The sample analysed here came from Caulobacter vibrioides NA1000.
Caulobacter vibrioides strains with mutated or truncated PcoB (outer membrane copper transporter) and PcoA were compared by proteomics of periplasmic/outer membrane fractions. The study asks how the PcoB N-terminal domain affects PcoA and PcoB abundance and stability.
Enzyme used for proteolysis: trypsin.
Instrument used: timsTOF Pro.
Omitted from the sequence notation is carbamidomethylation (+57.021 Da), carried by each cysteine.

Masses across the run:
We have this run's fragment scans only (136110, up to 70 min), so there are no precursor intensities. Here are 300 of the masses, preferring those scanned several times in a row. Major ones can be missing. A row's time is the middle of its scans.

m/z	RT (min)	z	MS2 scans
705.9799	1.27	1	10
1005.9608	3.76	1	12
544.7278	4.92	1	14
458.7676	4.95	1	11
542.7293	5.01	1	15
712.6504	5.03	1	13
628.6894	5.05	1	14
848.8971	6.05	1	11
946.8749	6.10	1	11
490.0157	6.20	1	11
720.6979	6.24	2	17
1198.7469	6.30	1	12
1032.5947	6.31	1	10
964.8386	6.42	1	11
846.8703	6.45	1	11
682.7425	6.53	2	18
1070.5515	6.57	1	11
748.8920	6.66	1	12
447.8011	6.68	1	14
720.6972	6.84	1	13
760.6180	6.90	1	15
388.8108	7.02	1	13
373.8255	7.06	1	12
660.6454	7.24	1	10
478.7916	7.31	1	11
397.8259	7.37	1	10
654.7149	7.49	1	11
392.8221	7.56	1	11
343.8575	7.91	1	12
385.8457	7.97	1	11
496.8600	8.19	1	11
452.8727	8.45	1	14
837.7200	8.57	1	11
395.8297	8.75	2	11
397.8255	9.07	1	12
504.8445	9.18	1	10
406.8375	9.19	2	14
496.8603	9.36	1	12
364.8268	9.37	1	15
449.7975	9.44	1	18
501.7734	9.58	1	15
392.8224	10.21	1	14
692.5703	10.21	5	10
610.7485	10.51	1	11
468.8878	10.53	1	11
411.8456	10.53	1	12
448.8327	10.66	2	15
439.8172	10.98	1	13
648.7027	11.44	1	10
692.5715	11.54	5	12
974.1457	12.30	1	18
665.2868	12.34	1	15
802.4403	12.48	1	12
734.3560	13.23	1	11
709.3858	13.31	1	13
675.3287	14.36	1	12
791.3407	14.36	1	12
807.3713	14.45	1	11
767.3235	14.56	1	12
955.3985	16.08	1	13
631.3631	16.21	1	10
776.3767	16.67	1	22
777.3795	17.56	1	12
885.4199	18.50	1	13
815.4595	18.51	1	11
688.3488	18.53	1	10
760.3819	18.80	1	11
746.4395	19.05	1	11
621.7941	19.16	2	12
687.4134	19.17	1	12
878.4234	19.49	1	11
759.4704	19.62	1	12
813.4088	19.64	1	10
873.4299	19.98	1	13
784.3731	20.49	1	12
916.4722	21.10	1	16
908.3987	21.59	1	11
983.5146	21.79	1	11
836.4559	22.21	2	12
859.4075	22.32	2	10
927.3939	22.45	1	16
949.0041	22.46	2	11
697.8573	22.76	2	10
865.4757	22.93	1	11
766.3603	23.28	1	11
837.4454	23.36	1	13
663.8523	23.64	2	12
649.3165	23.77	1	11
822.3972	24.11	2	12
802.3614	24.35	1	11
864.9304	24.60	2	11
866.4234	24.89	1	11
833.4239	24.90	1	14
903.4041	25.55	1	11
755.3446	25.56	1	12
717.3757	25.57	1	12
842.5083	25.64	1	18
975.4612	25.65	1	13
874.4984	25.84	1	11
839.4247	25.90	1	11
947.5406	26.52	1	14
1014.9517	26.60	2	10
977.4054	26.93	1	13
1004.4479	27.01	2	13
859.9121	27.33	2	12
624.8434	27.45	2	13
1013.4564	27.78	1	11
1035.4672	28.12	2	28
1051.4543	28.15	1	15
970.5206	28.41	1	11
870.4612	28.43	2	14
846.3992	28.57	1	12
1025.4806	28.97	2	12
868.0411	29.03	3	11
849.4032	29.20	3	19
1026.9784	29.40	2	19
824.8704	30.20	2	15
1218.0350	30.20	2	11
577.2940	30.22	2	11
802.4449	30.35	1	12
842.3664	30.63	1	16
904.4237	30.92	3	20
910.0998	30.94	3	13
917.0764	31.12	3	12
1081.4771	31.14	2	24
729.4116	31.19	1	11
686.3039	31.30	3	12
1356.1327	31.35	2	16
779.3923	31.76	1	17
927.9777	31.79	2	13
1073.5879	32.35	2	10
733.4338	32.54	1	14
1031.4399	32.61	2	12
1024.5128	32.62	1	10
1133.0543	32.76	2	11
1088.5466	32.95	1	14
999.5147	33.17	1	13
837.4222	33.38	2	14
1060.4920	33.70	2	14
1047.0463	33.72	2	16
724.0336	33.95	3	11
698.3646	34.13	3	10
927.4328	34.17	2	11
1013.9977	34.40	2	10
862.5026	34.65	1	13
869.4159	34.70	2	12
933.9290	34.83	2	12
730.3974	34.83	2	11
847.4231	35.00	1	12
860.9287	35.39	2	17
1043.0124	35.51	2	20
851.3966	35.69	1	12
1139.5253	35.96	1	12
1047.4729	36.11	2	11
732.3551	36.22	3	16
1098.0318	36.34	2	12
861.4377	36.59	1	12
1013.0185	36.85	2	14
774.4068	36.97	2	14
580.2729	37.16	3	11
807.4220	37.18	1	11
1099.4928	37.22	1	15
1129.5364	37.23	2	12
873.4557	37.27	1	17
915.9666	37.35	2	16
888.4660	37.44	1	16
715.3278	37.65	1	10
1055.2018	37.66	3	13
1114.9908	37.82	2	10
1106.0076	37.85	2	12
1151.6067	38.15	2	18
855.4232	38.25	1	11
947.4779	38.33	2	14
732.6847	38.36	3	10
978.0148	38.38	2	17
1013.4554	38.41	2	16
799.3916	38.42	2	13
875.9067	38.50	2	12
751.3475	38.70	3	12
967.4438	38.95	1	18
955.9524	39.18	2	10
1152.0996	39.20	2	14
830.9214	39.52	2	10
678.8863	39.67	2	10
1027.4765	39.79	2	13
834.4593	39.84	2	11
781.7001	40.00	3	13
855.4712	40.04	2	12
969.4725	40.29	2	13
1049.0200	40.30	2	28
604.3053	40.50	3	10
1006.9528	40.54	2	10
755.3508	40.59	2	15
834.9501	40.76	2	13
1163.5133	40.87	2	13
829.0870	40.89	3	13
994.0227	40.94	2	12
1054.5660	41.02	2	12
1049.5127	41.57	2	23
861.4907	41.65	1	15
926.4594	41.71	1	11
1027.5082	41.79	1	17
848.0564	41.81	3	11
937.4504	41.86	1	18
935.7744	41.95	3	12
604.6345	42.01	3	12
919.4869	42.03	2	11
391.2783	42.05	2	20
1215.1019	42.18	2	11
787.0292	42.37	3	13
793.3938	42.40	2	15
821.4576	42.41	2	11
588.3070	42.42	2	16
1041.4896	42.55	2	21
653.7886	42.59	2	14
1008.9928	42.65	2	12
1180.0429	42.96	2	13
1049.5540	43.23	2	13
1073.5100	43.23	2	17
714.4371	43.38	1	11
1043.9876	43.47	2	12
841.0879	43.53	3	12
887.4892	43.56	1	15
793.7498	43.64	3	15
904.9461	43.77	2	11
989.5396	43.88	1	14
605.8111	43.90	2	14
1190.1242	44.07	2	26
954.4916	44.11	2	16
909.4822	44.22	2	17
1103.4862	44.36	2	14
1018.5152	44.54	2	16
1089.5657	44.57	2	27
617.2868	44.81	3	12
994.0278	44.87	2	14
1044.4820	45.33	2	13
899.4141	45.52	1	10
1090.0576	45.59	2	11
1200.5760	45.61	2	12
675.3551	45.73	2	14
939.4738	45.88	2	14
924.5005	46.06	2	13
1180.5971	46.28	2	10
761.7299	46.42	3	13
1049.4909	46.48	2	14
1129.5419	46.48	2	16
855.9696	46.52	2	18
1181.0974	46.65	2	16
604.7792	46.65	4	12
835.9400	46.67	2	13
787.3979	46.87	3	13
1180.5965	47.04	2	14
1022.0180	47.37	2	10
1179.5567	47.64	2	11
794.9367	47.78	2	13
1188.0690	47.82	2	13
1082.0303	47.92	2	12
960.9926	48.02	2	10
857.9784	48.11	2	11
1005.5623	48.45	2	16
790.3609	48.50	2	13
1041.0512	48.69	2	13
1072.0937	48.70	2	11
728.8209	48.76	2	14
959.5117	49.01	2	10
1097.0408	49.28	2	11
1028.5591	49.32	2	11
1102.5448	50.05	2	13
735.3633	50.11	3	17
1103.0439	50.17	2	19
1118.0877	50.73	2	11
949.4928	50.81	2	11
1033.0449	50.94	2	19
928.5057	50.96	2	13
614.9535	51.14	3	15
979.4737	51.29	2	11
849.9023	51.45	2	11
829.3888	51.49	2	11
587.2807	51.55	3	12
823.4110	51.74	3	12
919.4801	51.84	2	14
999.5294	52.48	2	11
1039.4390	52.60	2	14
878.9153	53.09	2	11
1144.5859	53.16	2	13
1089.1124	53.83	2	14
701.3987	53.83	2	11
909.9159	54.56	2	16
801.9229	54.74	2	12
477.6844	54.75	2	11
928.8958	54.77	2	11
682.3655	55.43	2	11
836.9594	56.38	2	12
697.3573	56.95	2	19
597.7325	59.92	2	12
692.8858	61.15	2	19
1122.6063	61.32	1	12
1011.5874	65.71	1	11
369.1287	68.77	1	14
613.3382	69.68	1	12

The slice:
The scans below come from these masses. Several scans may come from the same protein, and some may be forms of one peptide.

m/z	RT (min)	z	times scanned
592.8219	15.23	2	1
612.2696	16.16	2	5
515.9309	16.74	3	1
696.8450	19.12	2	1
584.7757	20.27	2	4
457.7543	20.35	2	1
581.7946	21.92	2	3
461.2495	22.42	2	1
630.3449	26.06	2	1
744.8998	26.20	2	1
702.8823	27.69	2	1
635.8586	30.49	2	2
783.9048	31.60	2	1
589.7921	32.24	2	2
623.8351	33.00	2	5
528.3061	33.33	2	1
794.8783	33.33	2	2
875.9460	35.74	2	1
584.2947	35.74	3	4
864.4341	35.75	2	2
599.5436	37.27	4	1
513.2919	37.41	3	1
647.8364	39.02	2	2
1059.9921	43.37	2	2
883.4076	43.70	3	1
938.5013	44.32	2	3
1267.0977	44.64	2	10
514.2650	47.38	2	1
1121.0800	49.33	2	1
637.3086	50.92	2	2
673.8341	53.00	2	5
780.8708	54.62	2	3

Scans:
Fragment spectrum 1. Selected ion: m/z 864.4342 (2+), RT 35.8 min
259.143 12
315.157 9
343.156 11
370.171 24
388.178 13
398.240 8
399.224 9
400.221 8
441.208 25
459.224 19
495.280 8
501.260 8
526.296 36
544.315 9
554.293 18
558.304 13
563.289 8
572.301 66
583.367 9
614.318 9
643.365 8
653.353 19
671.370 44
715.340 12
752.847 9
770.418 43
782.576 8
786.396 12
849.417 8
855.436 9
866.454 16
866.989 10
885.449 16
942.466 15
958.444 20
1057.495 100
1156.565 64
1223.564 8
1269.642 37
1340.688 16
Match: TASGAALVDGN(+0.98)PFPNAPK (90%)
Protein: TonB-dependent receptor (CCNA_02048, A0A0H3C9P0)
Ions assigned: y5 (526.296), y7 (770.418), y8 (885.449), y9 (942.466), y10 (1057.495), y11 (1156.565), y12 (1269.642), y13 (1340.688), b5 (388.178), b6 (459.224), b7 (572.301), b8 (671.370), b9 (786.396), b11 (958.444), b5-H2O (370.171), b6-H2O (441.208), b7-H2O (554.293), b8-H2O (653.353), parent-H2O++ (855.436), internal ALVD (399.224)

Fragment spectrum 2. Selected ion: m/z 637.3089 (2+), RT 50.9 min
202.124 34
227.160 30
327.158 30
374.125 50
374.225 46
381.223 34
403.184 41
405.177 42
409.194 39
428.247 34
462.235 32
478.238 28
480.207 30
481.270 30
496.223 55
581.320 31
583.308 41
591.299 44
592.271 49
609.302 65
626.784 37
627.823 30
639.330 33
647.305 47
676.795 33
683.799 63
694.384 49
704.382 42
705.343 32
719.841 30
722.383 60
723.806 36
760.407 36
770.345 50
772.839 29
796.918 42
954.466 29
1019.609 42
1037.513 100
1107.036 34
Match: FFNSIIMTTAE (99%)
Protein: TetR-family transcriptional regulator (CCNA_01864, A0A0H3C8D2)
Ions assigned: b3 (409.194), b4 (496.223), b5 (609.302), b6 (722.383), b8 (954.466), y4-H2O (403.184), y6-H2O (647.305), b5-H2O (591.299), b5-NH3 (592.271), b6-H2O (704.382), b9-H2O (1037.513), internal MTTA (405.177), internal NSII (428.247), internal FNSI (462.235)

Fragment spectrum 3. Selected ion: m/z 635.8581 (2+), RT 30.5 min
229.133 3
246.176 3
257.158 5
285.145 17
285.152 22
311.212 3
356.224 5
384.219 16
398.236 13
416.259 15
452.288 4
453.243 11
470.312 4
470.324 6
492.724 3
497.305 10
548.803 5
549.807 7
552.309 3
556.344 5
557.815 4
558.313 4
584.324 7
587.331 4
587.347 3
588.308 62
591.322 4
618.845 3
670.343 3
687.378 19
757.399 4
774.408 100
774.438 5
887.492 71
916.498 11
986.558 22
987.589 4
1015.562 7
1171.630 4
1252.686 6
Match: VGQVLSVGDGIAR (99%)
Protein: ATP synthase subunit alpha (atpA, B8H5I2)
Ions assigned: y4 (416.259), y6 (588.308), y7 (687.378), y8 (774.408), y9 (887.492), y10 (986.558), y11++ (557.815), y12 (1171.630), b3 (285.152), b4 (384.219), b5 (497.305), y2-NH3 (229.133), y7-NH3 (670.343), y11-H2O++ (548.803), a3 (257.158), internal GQVL (398.236), y11++ M+1 (558.313)

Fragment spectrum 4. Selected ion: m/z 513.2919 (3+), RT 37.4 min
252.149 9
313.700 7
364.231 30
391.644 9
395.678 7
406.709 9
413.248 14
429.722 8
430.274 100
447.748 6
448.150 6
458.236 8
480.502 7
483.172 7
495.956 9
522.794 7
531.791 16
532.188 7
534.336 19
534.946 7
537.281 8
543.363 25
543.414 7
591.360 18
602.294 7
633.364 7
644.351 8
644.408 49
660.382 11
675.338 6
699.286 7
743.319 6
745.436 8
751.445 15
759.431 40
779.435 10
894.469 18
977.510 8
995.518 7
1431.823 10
Match: IHILGGSTDTIAALR (99%)
Protein: 5-dehydro-2-deoxygluconokinase IolC (iolC, A0A0H3C6B4)
Ions assigned: y4 (430.274), y5 (543.363), y6 (644.408), y7 (759.431), b3 (364.231), b5 (534.336), b6 (591.360), b8 (779.435), b9 (894.469), b10 (995.518), y4-NH3 (413.248), y6-H2O++ (313.700), b7-H2O (660.382), b10-H2O (977.510), a8 (751.445)

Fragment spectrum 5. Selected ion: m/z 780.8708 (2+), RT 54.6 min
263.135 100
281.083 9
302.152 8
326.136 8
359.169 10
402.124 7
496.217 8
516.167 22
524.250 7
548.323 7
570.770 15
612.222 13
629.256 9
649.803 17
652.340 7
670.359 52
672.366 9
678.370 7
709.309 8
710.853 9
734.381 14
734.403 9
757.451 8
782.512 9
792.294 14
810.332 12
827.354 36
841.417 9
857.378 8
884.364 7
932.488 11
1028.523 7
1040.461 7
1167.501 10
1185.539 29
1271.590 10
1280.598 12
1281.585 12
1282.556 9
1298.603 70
Match: GDIDGGNPTGPGFIPF (80%)
Protein: TonB-dependent receptor (CCNA_02048, A0A0H3C9P0), if the peptide is right
Ions assigned: y2 (263.135), y7 (734.381), y9 (932.488), b7 (629.256), b9 (827.354), b10 (884.364), b13 (1185.539), b14 (1298.603), y10-H2O (1028.523), b7-NH3 (612.222), b9-NH3 (810.332), b13-H2O (1167.501), b14-H2O (1280.598), b14-NH3 (1281.585), internal PGF (302.152), internal GPGF (359.169)

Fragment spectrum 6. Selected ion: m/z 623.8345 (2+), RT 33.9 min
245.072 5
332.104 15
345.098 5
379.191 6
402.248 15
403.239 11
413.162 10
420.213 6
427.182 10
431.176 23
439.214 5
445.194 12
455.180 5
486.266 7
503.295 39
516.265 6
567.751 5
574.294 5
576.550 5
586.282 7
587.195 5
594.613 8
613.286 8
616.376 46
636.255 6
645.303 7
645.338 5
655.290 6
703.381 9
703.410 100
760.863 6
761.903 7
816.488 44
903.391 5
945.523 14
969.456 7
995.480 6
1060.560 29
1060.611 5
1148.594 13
Match: VSDQ(+0.98)LSLTGGLR (99%)
Protein: TonB-dependent receptor (CCNA_02048, A0A0H3C9P0)
Ions assigned: y4 (402.248), y5 (503.295), y6 (616.376), y7 (703.410), y8 (816.488), y9 (945.523), y10 (1060.560), y11++ (574.294), b4 (431.176), y5-NH3 (486.266), b4-H2O (413.162), b6-H2O (613.286), internal SDQ(+0.98)L (445.194)

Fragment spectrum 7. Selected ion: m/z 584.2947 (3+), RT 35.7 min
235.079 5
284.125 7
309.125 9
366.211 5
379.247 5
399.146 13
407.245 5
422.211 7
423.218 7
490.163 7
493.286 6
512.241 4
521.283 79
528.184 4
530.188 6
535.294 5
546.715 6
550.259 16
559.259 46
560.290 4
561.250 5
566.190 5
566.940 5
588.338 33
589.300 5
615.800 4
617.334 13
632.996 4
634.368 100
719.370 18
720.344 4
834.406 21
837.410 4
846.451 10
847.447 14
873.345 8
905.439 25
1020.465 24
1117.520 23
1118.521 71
Match: NHGIVLPDADMDQVVK (99%)
Protein: methylmalonate-semialdehyde dehydrogenase (CoA acylating) (CCNA_02357, A0A0H3CA89)
Ions assigned: y5 (588.338), y6 (719.370), y7 (834.406), y8 (905.439), y9 (1020.465), y10 (1117.520), y10++ (559.259), y11++ (615.800), b3 (309.125), b4 (422.211), b5 (521.283), b6 (634.368), b7++ (366.211), b8 (846.451), y10-H2O++ (550.259), b2-NH3 (235.079), b6-NH3 (617.334), a5 (493.286), internal PDA (284.125), internal DMDQ (490.163), internal PDADM (530.188)

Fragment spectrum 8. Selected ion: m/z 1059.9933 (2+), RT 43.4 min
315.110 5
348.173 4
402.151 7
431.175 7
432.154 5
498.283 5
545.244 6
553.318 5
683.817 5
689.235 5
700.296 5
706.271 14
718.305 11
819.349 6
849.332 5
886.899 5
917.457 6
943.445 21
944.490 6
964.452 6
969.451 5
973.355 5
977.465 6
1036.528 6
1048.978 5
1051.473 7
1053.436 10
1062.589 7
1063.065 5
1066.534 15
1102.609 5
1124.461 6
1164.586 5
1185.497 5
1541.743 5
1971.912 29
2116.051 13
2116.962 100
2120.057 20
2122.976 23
Match: GCDVILSHIAPTNYDDLSE (85%)
Protein: CelR-family transcriptional regulator (CCNA_02367, A0A0H3CA99)
Ions assigned: y3 (348.173), y9 (1053.436), b4 (432.154), b5 (545.244), b10 (1066.534), b14 (1541.743), b18 (1971.912), parent-NH3++ (1051.473), internal DDLS (431.175), internal PTNYDD (706.271)

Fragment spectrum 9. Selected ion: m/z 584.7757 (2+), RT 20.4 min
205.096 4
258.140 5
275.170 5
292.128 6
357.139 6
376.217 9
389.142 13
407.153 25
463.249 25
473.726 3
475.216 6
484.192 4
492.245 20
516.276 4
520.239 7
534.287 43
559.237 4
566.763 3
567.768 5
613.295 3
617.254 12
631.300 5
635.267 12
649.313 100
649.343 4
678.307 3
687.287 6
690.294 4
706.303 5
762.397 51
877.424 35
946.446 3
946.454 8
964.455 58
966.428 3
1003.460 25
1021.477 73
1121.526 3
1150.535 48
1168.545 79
Match: FGSDLDASTQK (99%)
Protein: ATP synthase subunit alpha (atpA, B8H5I2)
Ions assigned: y2 (275.170), y3 (376.217), y4 (463.249), y5 (534.287), y6 (649.313), y7 (762.397), y8 (877.424), y9 (964.455), y10 (1021.477), b2 (205.096), b3 (292.128), b4 (407.153), b5 (520.239), b6 (635.267), b7 (706.303), y2-NH3 (258.140), y5-H2O (516.276), y6-H2O (631.300), y9-H2O (946.446), y9-H2O++ (473.726), y10-H2O (1003.460), b4-H2O (389.142), b6-H2O (617.254), a5 (492.245), a7 (678.307), parent (1168.545)

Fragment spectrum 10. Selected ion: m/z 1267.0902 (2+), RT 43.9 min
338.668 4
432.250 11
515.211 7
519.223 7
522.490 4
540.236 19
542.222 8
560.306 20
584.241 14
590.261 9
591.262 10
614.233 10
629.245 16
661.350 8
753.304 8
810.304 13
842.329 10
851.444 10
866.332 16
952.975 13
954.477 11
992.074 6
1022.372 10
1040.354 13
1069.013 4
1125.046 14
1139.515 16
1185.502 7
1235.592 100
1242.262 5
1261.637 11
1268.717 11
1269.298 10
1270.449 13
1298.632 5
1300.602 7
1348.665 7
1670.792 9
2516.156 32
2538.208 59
Match: GDIDGGNPTGPGFIPFQSDTQDGIK (90%)
Protein: TonB-dependent receptor (CCNA_02048, A0A0H3C9P0)
Ions assigned: y4 (432.250), y5 (560.306), y6 (661.350), y11 (1235.592), y12 (1348.665), y18++ (952.975), b6 (515.211), b7 (629.245), b13 (1185.502), b17 (1670.792)

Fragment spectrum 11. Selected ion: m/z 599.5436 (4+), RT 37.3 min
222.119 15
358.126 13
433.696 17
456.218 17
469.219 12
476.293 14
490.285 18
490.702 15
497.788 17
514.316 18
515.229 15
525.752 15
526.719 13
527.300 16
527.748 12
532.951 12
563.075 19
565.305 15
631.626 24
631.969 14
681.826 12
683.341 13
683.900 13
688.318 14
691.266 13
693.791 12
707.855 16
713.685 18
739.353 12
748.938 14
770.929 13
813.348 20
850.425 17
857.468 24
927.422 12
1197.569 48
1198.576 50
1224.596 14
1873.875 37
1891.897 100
Match: AVSFVGSSDIAHYVYQTGTAHGK (60%)
Protein: methylmalonate-semialdehyde dehydrogenase (CoA acylating) (CCNA_02357, A0A0H3CA89), if the peptide is right
Ions assigned: y11 (1224.596), y18 (1891.897), y13-H2O++ (707.855), y18-H2O (1873.875)

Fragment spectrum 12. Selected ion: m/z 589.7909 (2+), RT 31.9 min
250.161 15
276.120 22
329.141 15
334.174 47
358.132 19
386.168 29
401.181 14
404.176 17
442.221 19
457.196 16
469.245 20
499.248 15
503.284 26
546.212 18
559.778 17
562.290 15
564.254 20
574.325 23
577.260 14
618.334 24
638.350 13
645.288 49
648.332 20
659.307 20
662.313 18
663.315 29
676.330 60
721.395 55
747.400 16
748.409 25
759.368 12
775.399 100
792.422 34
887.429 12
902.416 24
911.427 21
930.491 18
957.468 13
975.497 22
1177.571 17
Match: IYGLDNVQAGE (99%)
Protein: ATP synthase subunit alpha (atpA, B8H5I2)
Ions assigned: y3 (276.120), y4 (404.176), y9 (902.416), b3 (334.174), b5 (562.290), b6 (676.330), b7 (775.399), y4-H2O (386.168), b6-NH3 (659.307), b9-NH3 (957.468), a6 (648.332), a7 (747.400)

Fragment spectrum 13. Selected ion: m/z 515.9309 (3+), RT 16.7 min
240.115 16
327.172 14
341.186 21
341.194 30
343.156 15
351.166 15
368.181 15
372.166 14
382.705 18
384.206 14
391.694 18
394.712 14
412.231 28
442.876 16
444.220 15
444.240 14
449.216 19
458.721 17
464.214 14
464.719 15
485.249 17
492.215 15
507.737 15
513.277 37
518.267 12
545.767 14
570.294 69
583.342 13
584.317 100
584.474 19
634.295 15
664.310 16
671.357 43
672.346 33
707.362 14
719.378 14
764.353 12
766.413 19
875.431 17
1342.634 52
Match: IAHYVYQTGTAHGK (99%)
Protein: methylmalonate-semialdehyde dehydrogenase (CoA acylating) (CCNA_02357, A0A0H3CA89)
Ions assigned: y3 (341.194), y4 (412.231), y5 (513.277), y6 (570.294), y7 (671.357), b4 (485.249), b5 (584.317), b7 (875.431), b12 (1342.634), y7-H2O++ (327.172), y8-NH3++ (391.694), internal AHY (372.166)

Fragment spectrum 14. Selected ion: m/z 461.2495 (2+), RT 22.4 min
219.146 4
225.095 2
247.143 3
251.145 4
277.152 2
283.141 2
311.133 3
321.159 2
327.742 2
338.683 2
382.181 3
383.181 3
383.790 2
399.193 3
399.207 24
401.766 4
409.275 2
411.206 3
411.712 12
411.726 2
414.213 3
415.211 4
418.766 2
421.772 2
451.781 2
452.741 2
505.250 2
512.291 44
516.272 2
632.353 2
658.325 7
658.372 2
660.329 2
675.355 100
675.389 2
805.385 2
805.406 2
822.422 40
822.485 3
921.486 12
Match: VFYLHSR (98%)
Protein: ATP synthase subunit alpha (atpA, B8H5I2)
Ions assigned: y3 (399.207), y4 (512.291), y5 (675.355), y6 (822.422), y6++ (411.712), b2 (247.143), y3-NH3 (382.181), y5-NH3 (658.325), a2 (219.146), parent-NH3++ (452.741), parent (921.486), internal HS (225.095), internal YL (277.152), internal YLH (414.213)

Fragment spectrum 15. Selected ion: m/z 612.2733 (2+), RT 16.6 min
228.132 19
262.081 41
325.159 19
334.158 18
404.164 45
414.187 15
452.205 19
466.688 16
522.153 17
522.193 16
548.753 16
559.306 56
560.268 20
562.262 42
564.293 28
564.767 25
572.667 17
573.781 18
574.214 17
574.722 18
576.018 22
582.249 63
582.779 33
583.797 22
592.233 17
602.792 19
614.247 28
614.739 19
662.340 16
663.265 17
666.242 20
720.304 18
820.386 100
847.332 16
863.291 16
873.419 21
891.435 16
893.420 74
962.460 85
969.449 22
Match: TCAACTVTDPK (55%)
Protein: TonB-dependent receptor (CCNA_02048, A0A0H3C9P0), if the peptide is right
Ions assigned: y5 (559.306), y7 (820.386), y8 (891.435), y9 (962.460), b2 (262.081), b4 (404.164), y8-H2O (873.419), b8-H2O (847.332)

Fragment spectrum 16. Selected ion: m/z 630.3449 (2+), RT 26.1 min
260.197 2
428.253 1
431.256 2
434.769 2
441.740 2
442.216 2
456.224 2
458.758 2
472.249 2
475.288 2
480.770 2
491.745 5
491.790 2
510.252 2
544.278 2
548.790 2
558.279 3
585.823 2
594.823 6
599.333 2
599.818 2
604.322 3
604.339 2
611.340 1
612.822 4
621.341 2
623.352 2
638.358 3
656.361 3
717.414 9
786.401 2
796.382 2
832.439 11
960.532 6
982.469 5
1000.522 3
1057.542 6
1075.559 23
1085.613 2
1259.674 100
Match: ALDKDLENTLK (99%)
Protein: ATP synthase subunit alpha (atpA, B8H5I2)
Ions assigned: y2 (260.197), y4 (475.288), y5 (604.322), y6 (717.414), y7 (832.439), y8 (960.532), y8++ (480.770), y9 (1075.559), y10++ (594.823), b4 (428.253), b6 (656.361), y8-NH3++ (472.249), y9-H2O (1057.542), y10-H2O++ (585.823), b6-H2O (638.358), b9-H2O (982.469), b9-H2O++ (491.745), parent-H2O++ (621.341), parent (1259.674)

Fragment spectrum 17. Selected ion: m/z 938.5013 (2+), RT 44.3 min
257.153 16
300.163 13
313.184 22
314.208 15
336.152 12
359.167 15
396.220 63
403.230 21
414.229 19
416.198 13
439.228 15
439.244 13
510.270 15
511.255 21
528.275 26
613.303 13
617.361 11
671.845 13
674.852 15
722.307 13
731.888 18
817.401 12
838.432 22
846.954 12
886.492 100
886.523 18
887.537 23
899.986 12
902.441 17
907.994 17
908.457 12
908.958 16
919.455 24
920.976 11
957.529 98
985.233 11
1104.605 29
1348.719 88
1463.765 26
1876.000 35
Match: AIQTNPFFAPATTLQQK (99%)
Protein: TonB-dependent receptor (CCNA_02048, A0A0H3C9P0)
Ions assigned: y3 (403.230), y5 (617.361), y8 (886.492), y9 (957.529), y10 (1104.605), y12 (1348.719), y12++ (674.852), y13++ (731.888), b3 (313.184), b4 (414.229), b5 (528.275), b8 (919.455), b4-H2O (396.220), b5-H2O (510.270), b5-NH3 (511.255), b8-NH3 (902.441), internal NPF (359.167)

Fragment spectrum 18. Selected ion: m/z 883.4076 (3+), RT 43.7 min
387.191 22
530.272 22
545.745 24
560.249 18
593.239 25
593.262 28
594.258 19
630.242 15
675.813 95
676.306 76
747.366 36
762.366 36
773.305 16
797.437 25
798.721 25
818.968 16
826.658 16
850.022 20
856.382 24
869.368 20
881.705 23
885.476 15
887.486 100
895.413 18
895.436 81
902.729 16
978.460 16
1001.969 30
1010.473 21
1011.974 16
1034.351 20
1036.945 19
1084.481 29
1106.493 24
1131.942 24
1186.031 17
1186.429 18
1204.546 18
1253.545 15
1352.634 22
Match: GDIDGGNPTGPGFIPFQSDTQDGIKD (60%)
Protein: TonB-dependent receptor (CCNA_02048, A0A0H3C9P0), if the peptide is right
Ions assigned: y10 (1106.493), y11 (1253.545), y12++ (675.813), y19++ (1010.473), y19-NH3++ (1001.969)

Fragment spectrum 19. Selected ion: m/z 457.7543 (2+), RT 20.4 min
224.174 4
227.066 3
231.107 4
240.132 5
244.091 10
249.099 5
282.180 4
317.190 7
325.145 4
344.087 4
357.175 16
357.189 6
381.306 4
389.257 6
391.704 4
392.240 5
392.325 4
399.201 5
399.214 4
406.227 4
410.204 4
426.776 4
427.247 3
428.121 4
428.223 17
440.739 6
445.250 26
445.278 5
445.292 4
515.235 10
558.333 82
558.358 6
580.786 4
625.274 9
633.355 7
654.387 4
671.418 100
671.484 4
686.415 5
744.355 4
Match: DQIIQAAR (98%)
Protein: TetR-family transcriptional regulator (CCNA_01864, A0A0H3C8D2)
Ions assigned: y3 (317.190), y4 (445.250), y5 (558.333), y6 (671.418), b2 (244.091), b3 (357.175), y4-NH3 (428.223), y6-NH3 (654.387), b2-NH3 (227.066)

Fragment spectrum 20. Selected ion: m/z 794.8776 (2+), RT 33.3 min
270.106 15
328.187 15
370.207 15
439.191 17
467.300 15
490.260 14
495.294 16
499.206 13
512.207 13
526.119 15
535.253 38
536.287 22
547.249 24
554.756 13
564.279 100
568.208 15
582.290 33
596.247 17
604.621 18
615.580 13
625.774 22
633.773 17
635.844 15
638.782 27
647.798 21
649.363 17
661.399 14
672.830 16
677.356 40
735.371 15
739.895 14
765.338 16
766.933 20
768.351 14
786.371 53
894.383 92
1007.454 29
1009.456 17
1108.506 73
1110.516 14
Match: (-17.03)-QAIGQTICAQCLDK (90%)
Protein: TetR-family transcriptional regulator (CCNA_01864, A0A0H3C8D2)
Ions assigned: y4 (535.253), y7 (894.383), y8 (1007.454), y9 (1108.506), y9++ (554.756), b6 (582.290), y11-NH3++ (638.782), b6-H2O (564.279), b7-H2O (677.356), parent-NH3++ (786.371), internal AIGQ (370.207)

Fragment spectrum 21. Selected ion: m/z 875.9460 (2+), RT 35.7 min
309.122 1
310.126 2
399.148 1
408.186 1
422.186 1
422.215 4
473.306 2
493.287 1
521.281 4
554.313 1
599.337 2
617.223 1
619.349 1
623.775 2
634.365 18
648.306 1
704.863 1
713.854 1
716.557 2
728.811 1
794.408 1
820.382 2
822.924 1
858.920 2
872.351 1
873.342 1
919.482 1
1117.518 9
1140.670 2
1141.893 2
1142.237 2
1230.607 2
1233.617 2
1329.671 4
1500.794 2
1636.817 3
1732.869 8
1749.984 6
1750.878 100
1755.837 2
The same neutral mass as scan 7, in a different charge state and at about the same time. Shared peaks include that scan's b4, b5, b6 and y10.
Match: NHGIVLPDADMDQVVK (90%)
Protein: methylmalonate-semialdehyde dehydrogenase (CoA acylating) (CCNA_02357, A0A0H3CA89)
Ions assigned: y4 (473.306), y10 (1117.518), y11 (1230.607), y12 (1329.671), y15 (1636.817), b4 (422.215), b5 (521.281), b6 (634.365), a5 (493.287), parent (1750.878), internal PDAD (399.148)

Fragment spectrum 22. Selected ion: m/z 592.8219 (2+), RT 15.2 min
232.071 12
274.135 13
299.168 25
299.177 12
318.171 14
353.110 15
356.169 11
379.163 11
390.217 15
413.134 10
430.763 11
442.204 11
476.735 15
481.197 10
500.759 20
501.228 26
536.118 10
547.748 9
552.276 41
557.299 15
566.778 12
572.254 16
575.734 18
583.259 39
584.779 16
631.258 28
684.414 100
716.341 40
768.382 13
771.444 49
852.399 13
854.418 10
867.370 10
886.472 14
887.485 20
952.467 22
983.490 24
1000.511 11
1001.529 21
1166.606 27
Match: ALNDSPAVNKR (99%)
Protein: CelR-family transcriptional regulator (CCNA_02367, A0A0H3CA99)
Ions assigned: y6 (684.414), y7 (771.444), y8 (886.472), y9 (1000.511), y9++ (500.759), y10++ (557.299), b3 (299.168), b5 (501.228), b8 (768.382), y9-NH3 (983.490)

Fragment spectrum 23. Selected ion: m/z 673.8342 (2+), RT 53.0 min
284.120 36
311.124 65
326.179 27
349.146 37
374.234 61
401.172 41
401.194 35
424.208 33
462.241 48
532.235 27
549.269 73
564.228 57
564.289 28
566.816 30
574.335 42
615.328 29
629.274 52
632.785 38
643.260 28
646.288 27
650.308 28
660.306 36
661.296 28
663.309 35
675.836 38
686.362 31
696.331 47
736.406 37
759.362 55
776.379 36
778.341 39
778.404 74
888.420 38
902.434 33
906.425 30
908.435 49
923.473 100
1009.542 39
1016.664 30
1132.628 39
Match: VQGYTNLFLYE (99%)
Protein: TonB-dependent receptor (CCNA_02048, A0A0H3C9P0)
Ions assigned: y2 (311.124), y3 (424.208), b5 (549.269), b6 (663.309), b8 (923.473), b5-NH3 (532.235), b6-NH3 (646.288), b7-NH3 (759.362), b8-NH3 (906.425)

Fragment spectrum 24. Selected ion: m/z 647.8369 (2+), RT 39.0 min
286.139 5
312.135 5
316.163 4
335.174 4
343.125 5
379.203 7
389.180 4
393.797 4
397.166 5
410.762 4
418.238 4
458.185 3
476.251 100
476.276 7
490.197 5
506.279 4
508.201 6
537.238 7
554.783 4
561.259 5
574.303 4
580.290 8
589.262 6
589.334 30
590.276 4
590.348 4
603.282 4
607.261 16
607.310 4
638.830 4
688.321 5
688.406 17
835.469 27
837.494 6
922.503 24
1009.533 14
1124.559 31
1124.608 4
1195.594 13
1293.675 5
Match: VADSSFVIPTMK (99%)
Protein: methylmalonate-semialdehyde dehydrogenase (CoA acylating) (CCNA_02357, A0A0H3CA89)
Ions assigned: y3 (379.203), y4 (476.251), y5 (589.334), y6 (688.406), y7 (835.469), y7++ (418.238), y8 (922.503), y9 (1009.533), y10 (1124.559), y11 (1195.594), b3 (286.139), b6-H2O (589.262), b7-H2O (688.321), parent-H2O++ (638.830)

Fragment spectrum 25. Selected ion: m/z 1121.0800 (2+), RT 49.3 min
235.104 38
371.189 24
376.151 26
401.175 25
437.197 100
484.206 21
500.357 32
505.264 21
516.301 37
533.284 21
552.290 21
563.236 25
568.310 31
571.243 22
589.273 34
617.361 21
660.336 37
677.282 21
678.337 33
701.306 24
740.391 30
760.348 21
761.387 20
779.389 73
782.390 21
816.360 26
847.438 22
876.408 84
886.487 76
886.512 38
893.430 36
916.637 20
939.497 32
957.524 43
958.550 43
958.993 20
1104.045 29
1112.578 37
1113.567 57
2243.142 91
Compared with scan 17, the neutral mass is about 365.16 Da heavier. Shared peaks include scan 17's y8 and y9. Shifted by that mass: that scan's b3 to 678.337 (b6 here), b4 to 779.389 (b7 here), b5 to 893.430 (b8 here).
Match: TTYAIQTNPFFAPATTLQQK (90%)
Protein: TonB-dependent receptor (CCNA_02048, A0A0H3C9P0)
Ions assigned: y8 (886.487), y9 (957.524), b4 (437.197), b6 (678.337), b7 (779.389), b8 (893.430), internal PATT (371.189)

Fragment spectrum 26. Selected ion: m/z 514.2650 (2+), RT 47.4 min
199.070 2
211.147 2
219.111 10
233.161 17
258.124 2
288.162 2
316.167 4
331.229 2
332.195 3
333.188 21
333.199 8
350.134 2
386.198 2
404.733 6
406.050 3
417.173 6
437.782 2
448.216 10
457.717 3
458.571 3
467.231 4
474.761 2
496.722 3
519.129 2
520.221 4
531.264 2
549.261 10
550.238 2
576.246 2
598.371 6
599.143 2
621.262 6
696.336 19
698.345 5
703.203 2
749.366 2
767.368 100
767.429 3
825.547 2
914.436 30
Match: LFAFTDWK (99%)
Protein: TonB-dependent receptor (CCNA_02048, A0A0H3C9P0)
Ions assigned: y2 (333.188), y3 (448.216), y4 (549.261), y5 (696.336), y6 (767.368), y7 (914.436), y7++ (457.717), b3 (332.195), y2-NH3 (316.167), y6-H2O (749.366), a2 (233.161), internal FA (219.111)

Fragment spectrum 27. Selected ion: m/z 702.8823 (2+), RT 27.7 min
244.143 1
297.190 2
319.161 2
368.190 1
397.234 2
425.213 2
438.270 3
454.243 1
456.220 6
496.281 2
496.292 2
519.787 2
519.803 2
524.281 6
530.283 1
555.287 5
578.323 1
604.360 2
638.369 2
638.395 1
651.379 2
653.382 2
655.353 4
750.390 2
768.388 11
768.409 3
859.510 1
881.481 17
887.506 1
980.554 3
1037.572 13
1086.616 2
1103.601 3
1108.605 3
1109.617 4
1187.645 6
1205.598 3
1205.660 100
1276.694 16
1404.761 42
Match: AGAPAGVLNVVHGDK (99%)
Protein: methylmalonate-semialdehyde dehydrogenase (CoA acylating) (CCNA_02357, A0A0H3CA89)
Ions assigned: y3 (319.161), y4 (456.220), y5 (555.287), y7 (768.409), y8 (881.481), y9 (980.554), y10 (1037.572), y11 (1108.605), y12 (1205.660), y13 (1276.694), b5 (368.190), b6 (425.213), b7 (524.281), b12 (1086.616), y7-H2O (750.390), y12-H2O (1187.645), parent (1404.761), internal PAGVL (438.270)

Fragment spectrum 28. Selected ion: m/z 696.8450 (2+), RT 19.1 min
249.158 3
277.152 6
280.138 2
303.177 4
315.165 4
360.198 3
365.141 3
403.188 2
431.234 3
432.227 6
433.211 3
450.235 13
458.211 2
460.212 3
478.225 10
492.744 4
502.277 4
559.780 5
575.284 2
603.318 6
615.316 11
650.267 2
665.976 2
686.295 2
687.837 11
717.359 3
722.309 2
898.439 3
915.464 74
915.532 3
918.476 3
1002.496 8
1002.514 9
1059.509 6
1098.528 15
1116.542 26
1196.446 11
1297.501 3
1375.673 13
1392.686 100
Match: YLGGSPTNTAAGGAR (99%)
Protein: 5-dehydro-2-deoxygluconokinase IolC (iolC, A0A0H3C6B4)
Ions assigned: y3 (303.177), y4 (360.198), y5 (431.234), y6 (502.277), y7 (603.318), y8 (717.359), y10 (915.464), y11 (1002.496), y12 (1059.509), y13 (1116.542), y14++ (615.316), b2 (277.152), b5 (478.225), b6 (575.284), y10-NH3 (898.439), y11-H2O++ (492.744), y13-H2O (1098.528), b5-H2O (460.212), a2 (249.158), a5 (450.235), parent-H2O++ (687.837), parent (1392.686), internal LGGS (315.165)

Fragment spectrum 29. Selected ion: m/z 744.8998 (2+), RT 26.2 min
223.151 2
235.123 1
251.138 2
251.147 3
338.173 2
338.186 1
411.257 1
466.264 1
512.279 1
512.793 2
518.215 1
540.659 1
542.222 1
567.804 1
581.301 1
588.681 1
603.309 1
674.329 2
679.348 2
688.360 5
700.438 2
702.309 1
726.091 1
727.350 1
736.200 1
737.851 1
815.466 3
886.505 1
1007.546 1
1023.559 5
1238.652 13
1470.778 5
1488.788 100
Match: LHSQHADLLEGIR (99%)
Protein: ATP synthase subunit alpha (atpA, B8H5I2)
Ions assigned: y6 (700.438), y7 (815.466), y8 (886.505), y9 (1023.559), y9++ (512.279), y11 (1238.652), y12++ (688.360), b2 (251.147), b3 (338.186), b5 (603.309), b6 (674.329), y10-NH3++ (567.804), y12-H2O++ (679.348), a2 (223.151)

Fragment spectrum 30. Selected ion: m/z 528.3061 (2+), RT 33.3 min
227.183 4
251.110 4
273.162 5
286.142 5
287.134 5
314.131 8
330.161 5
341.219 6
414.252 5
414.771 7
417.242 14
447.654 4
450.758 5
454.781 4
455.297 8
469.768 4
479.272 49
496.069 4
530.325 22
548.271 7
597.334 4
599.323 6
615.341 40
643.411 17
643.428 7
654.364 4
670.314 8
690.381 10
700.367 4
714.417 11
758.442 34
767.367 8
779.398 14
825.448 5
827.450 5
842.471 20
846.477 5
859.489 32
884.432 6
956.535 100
Match: VPTDLIIRE (99%)
Protein: CelR-family transcriptional regulator (CCNA_02367, A0A0H3CA99)
Ions assigned: y3 (417.242), y4 (530.325), y5 (643.411), y6 (758.442), y7 (859.489), y8 (956.535), b8++ (454.781), y2-NH3 (287.134), y7-NH3 (842.471), y8-H2O++ (469.768), internal PTD (314.131)

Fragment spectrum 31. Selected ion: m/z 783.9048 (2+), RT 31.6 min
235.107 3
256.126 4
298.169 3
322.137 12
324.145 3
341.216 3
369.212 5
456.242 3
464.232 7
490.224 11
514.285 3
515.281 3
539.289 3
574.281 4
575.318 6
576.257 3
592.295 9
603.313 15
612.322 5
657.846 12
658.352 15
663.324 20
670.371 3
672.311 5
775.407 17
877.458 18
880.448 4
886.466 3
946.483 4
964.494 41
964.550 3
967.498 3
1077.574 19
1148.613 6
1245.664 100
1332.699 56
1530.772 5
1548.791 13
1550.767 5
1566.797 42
Match: YASPALSTIAQDTTK (99%)
Protein: CelR-family transcriptional regulator (CCNA_02367, A0A0H3CA99)
Ions assigned: y4 (464.232), y5 (592.295), y6 (663.324), y8 (877.458), y9 (964.494), y10 (1077.574), y10++ (539.289), y11 (1148.613), y12 (1245.664), y13 (1332.699), b2 (235.107), b3 (322.137), b5 (490.224), b6 (603.313), y5-H2O (574.281), y9-H2O (946.483), y13-H2O++ (657.846), b9-H2O (886.466), a6 (575.318), parent (1566.797), internal ASP (256.126), internal SPAL (369.212), y13-H2O++ M+1 (658.352)

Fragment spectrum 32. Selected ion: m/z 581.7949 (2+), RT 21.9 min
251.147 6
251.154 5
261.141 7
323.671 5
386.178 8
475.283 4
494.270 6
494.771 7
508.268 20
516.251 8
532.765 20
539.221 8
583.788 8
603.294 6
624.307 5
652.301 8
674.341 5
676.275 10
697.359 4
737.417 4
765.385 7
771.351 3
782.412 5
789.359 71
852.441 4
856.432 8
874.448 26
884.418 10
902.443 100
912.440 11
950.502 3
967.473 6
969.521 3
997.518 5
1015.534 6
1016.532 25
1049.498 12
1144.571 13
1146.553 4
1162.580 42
Compared with scan 29, this peptide measures about 326.21 Da lighter. Shared peaks include that scan's b2, b5 and b6. Moved by the same mass: that scan's y9 to 697.359 (y6 here), y11 to 912.440 (y8 here).
Match: LHSQHADLLE (99%)
Protein: ATP synthase subunit alpha (atpA, B8H5I2)
Ions assigned: y2 (261.141), y6 (697.359), y8 (912.440), y9 (1049.498), b2 (251.147), b5 (603.294), b6 (674.341), b7 (789.359), b8 (902.443), b9 (1015.534), b9++ (508.268), y9-H2O++ (516.251), b7-H2O (771.351), b7-H2O++ (386.178), b9-H2O (997.518), a8 (874.448), parent (1162.580)

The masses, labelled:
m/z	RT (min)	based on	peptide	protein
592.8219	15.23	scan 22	ALNDSPAVNKR	CelR-family transcriptional regulator (A0A0H3CA99)
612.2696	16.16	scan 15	TCAACTVTDPK (uncertain)	TonB-dependent receptor (A0A0H3C9P0), if the peptide is right
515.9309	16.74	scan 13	IAHYVYQTGTAHGK	methylmalonate-semialdehyde dehydrogenase (CoA acylating) (A0A0H3CA89)
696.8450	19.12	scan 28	YLGGSPTNTAAGGAR	iolC
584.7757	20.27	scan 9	FGSDLDASTQK	atpA
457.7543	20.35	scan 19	DQIIQAAR	TetR-family transcriptional regulator (A0A0H3C8D2)
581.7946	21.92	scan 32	LHSQHADLLE	atpA
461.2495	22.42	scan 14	VFYLHSR	atpA
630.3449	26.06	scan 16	ALDKDLENTLK	atpA
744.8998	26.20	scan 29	LHSQHADLLEGIR	atpA
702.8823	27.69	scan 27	AGAPAGVLNVVHGDK	methylmalonate-semialdehyde dehydrogenase (CoA acylating) (A0A0H3CA89)
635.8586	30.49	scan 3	VGQVLSVGDGIAR	atpA
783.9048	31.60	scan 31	YASPALSTIAQDTTK	CelR-family transcriptional regulator (A0A0H3CA99)
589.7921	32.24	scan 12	IYGLDNVQAGE	atpA
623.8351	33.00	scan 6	VSDQ(+0.98)LSLTGGLR	TonB-dependent receptor (A0A0H3C9P0)
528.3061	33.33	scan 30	VPTDLIIRE	CelR-family transcriptional regulator (A0A0H3CA99)
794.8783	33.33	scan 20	(-17.03)-QAIGQTICAQCLDK	TetR-family transcriptional regulator (A0A0H3C8D2)
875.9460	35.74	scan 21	NHGIVLPDADMDQVVK	methylmalonate-semialdehyde dehydrogenase (CoA acylating) (A0A0H3CA89)
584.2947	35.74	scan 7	NHGIVLPDADMDQVVK	methylmalonate-semialdehyde dehydrogenase (CoA acylating) (A0A0H3CA89)
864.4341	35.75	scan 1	TASGAALVDGN(+0.98)PFPNAPK	TonB-dependent receptor (A0A0H3C9P0)
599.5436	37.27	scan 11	AVSFVGSSDIAHYVYQTGTAHGK (uncertain)	methylmalonate-semialdehyde dehydrogenase (CoA acylating) (A0A0H3CA89), if the peptide is right
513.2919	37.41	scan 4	IHILGGSTDTIAALR	iolC
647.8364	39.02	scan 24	VADSSFVIPTMK	methylmalonate-semialdehyde dehydrogenase (CoA acylating) (A0A0H3CA89)
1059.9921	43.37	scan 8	GCDVILSHIAPTNYDDLSE	CelR-family transcriptional regulator (A0A0H3CA99)
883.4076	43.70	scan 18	GDIDGGNPTGPGFIPFQSDTQDGIKD (uncertain)	TonB-dependent receptor (A0A0H3C9P0), if the peptide is right
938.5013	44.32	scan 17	AIQTNPFFAPATTLQQK	TonB-dependent receptor (A0A0H3C9P0)
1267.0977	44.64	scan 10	GDIDGGNPTGPGFIPFQSDTQDGIK	TonB-dependent receptor (A0A0H3C9P0)
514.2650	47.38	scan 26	LFAFTDWK	TonB-dependent receptor (A0A0H3C9P0)
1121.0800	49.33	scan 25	TTYAIQTNPFFAPATTLQQK	TonB-dependent receptor (A0A0H3C9P0)
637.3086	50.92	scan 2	FFNSIIMTTAE	TetR-family transcriptional regulator (A0A0H3C8D2)
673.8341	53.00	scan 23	VQGYTNLFLYE	TonB-dependent receptor (A0A0H3C9P0)
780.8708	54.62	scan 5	GDIDGGNPTGPGFIPF (uncertain)	TonB-dependent receptor (A0A0H3C9P0), if the peptide is right

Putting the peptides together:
- Scans 1, 6, 10, 17, 23, 25 and 26: 7 peptides of TonB-dependent receptor (CCNA_02048, A0A0H3C9P0). These scans cover residues 333-357, 387-406, 420-431, 606-623 and 641-659 of its 726 residues. Scans 5, 15 and 18 may belong here too.
- Scans 2, 19 and 20: 3 peptides of TetR-family transcriptional regulator (CCNA_01864, A0A0H3C8D2). These scans cover residues 23-30, 65-78 and 100-110 of its 207 residues.
- Scans 3, 9, 12, 14, 16, 29 and 32: 7 peptides of ATP synthase subunit alpha (atpA, B8H5I2). These scans cover residues 28-51, 299-305, 407-417, 473-485 and 489-499 of its 510 residues.
- Scans 4 and 28: 2 peptides of 5-dehydro-2-deoxygluconokinase IolC (iolC, A0A0H3C6B4). These scans cover residues 38-52 and 217-231 of its 642 residues.
- Scans 7, 13, 21, 24 and 27: 4 peptides of methylmalonate-semialdehyde dehydrogenase (CoA acylating) (CCNA_02357, A0A0H3CA89). These scans cover residues 192-206, 229-242, 252-267 and 487-498 of its 498 residues. Scan 11 may belong here too.
- Scans 8, 22, 30 and 31: 4 peptides of CelR-family transcriptional regulator (CCNA_02367, A0A0H3CA99). These scans cover residues 51-61, 126-144, 314-328 and 350-358 of its 362 residues.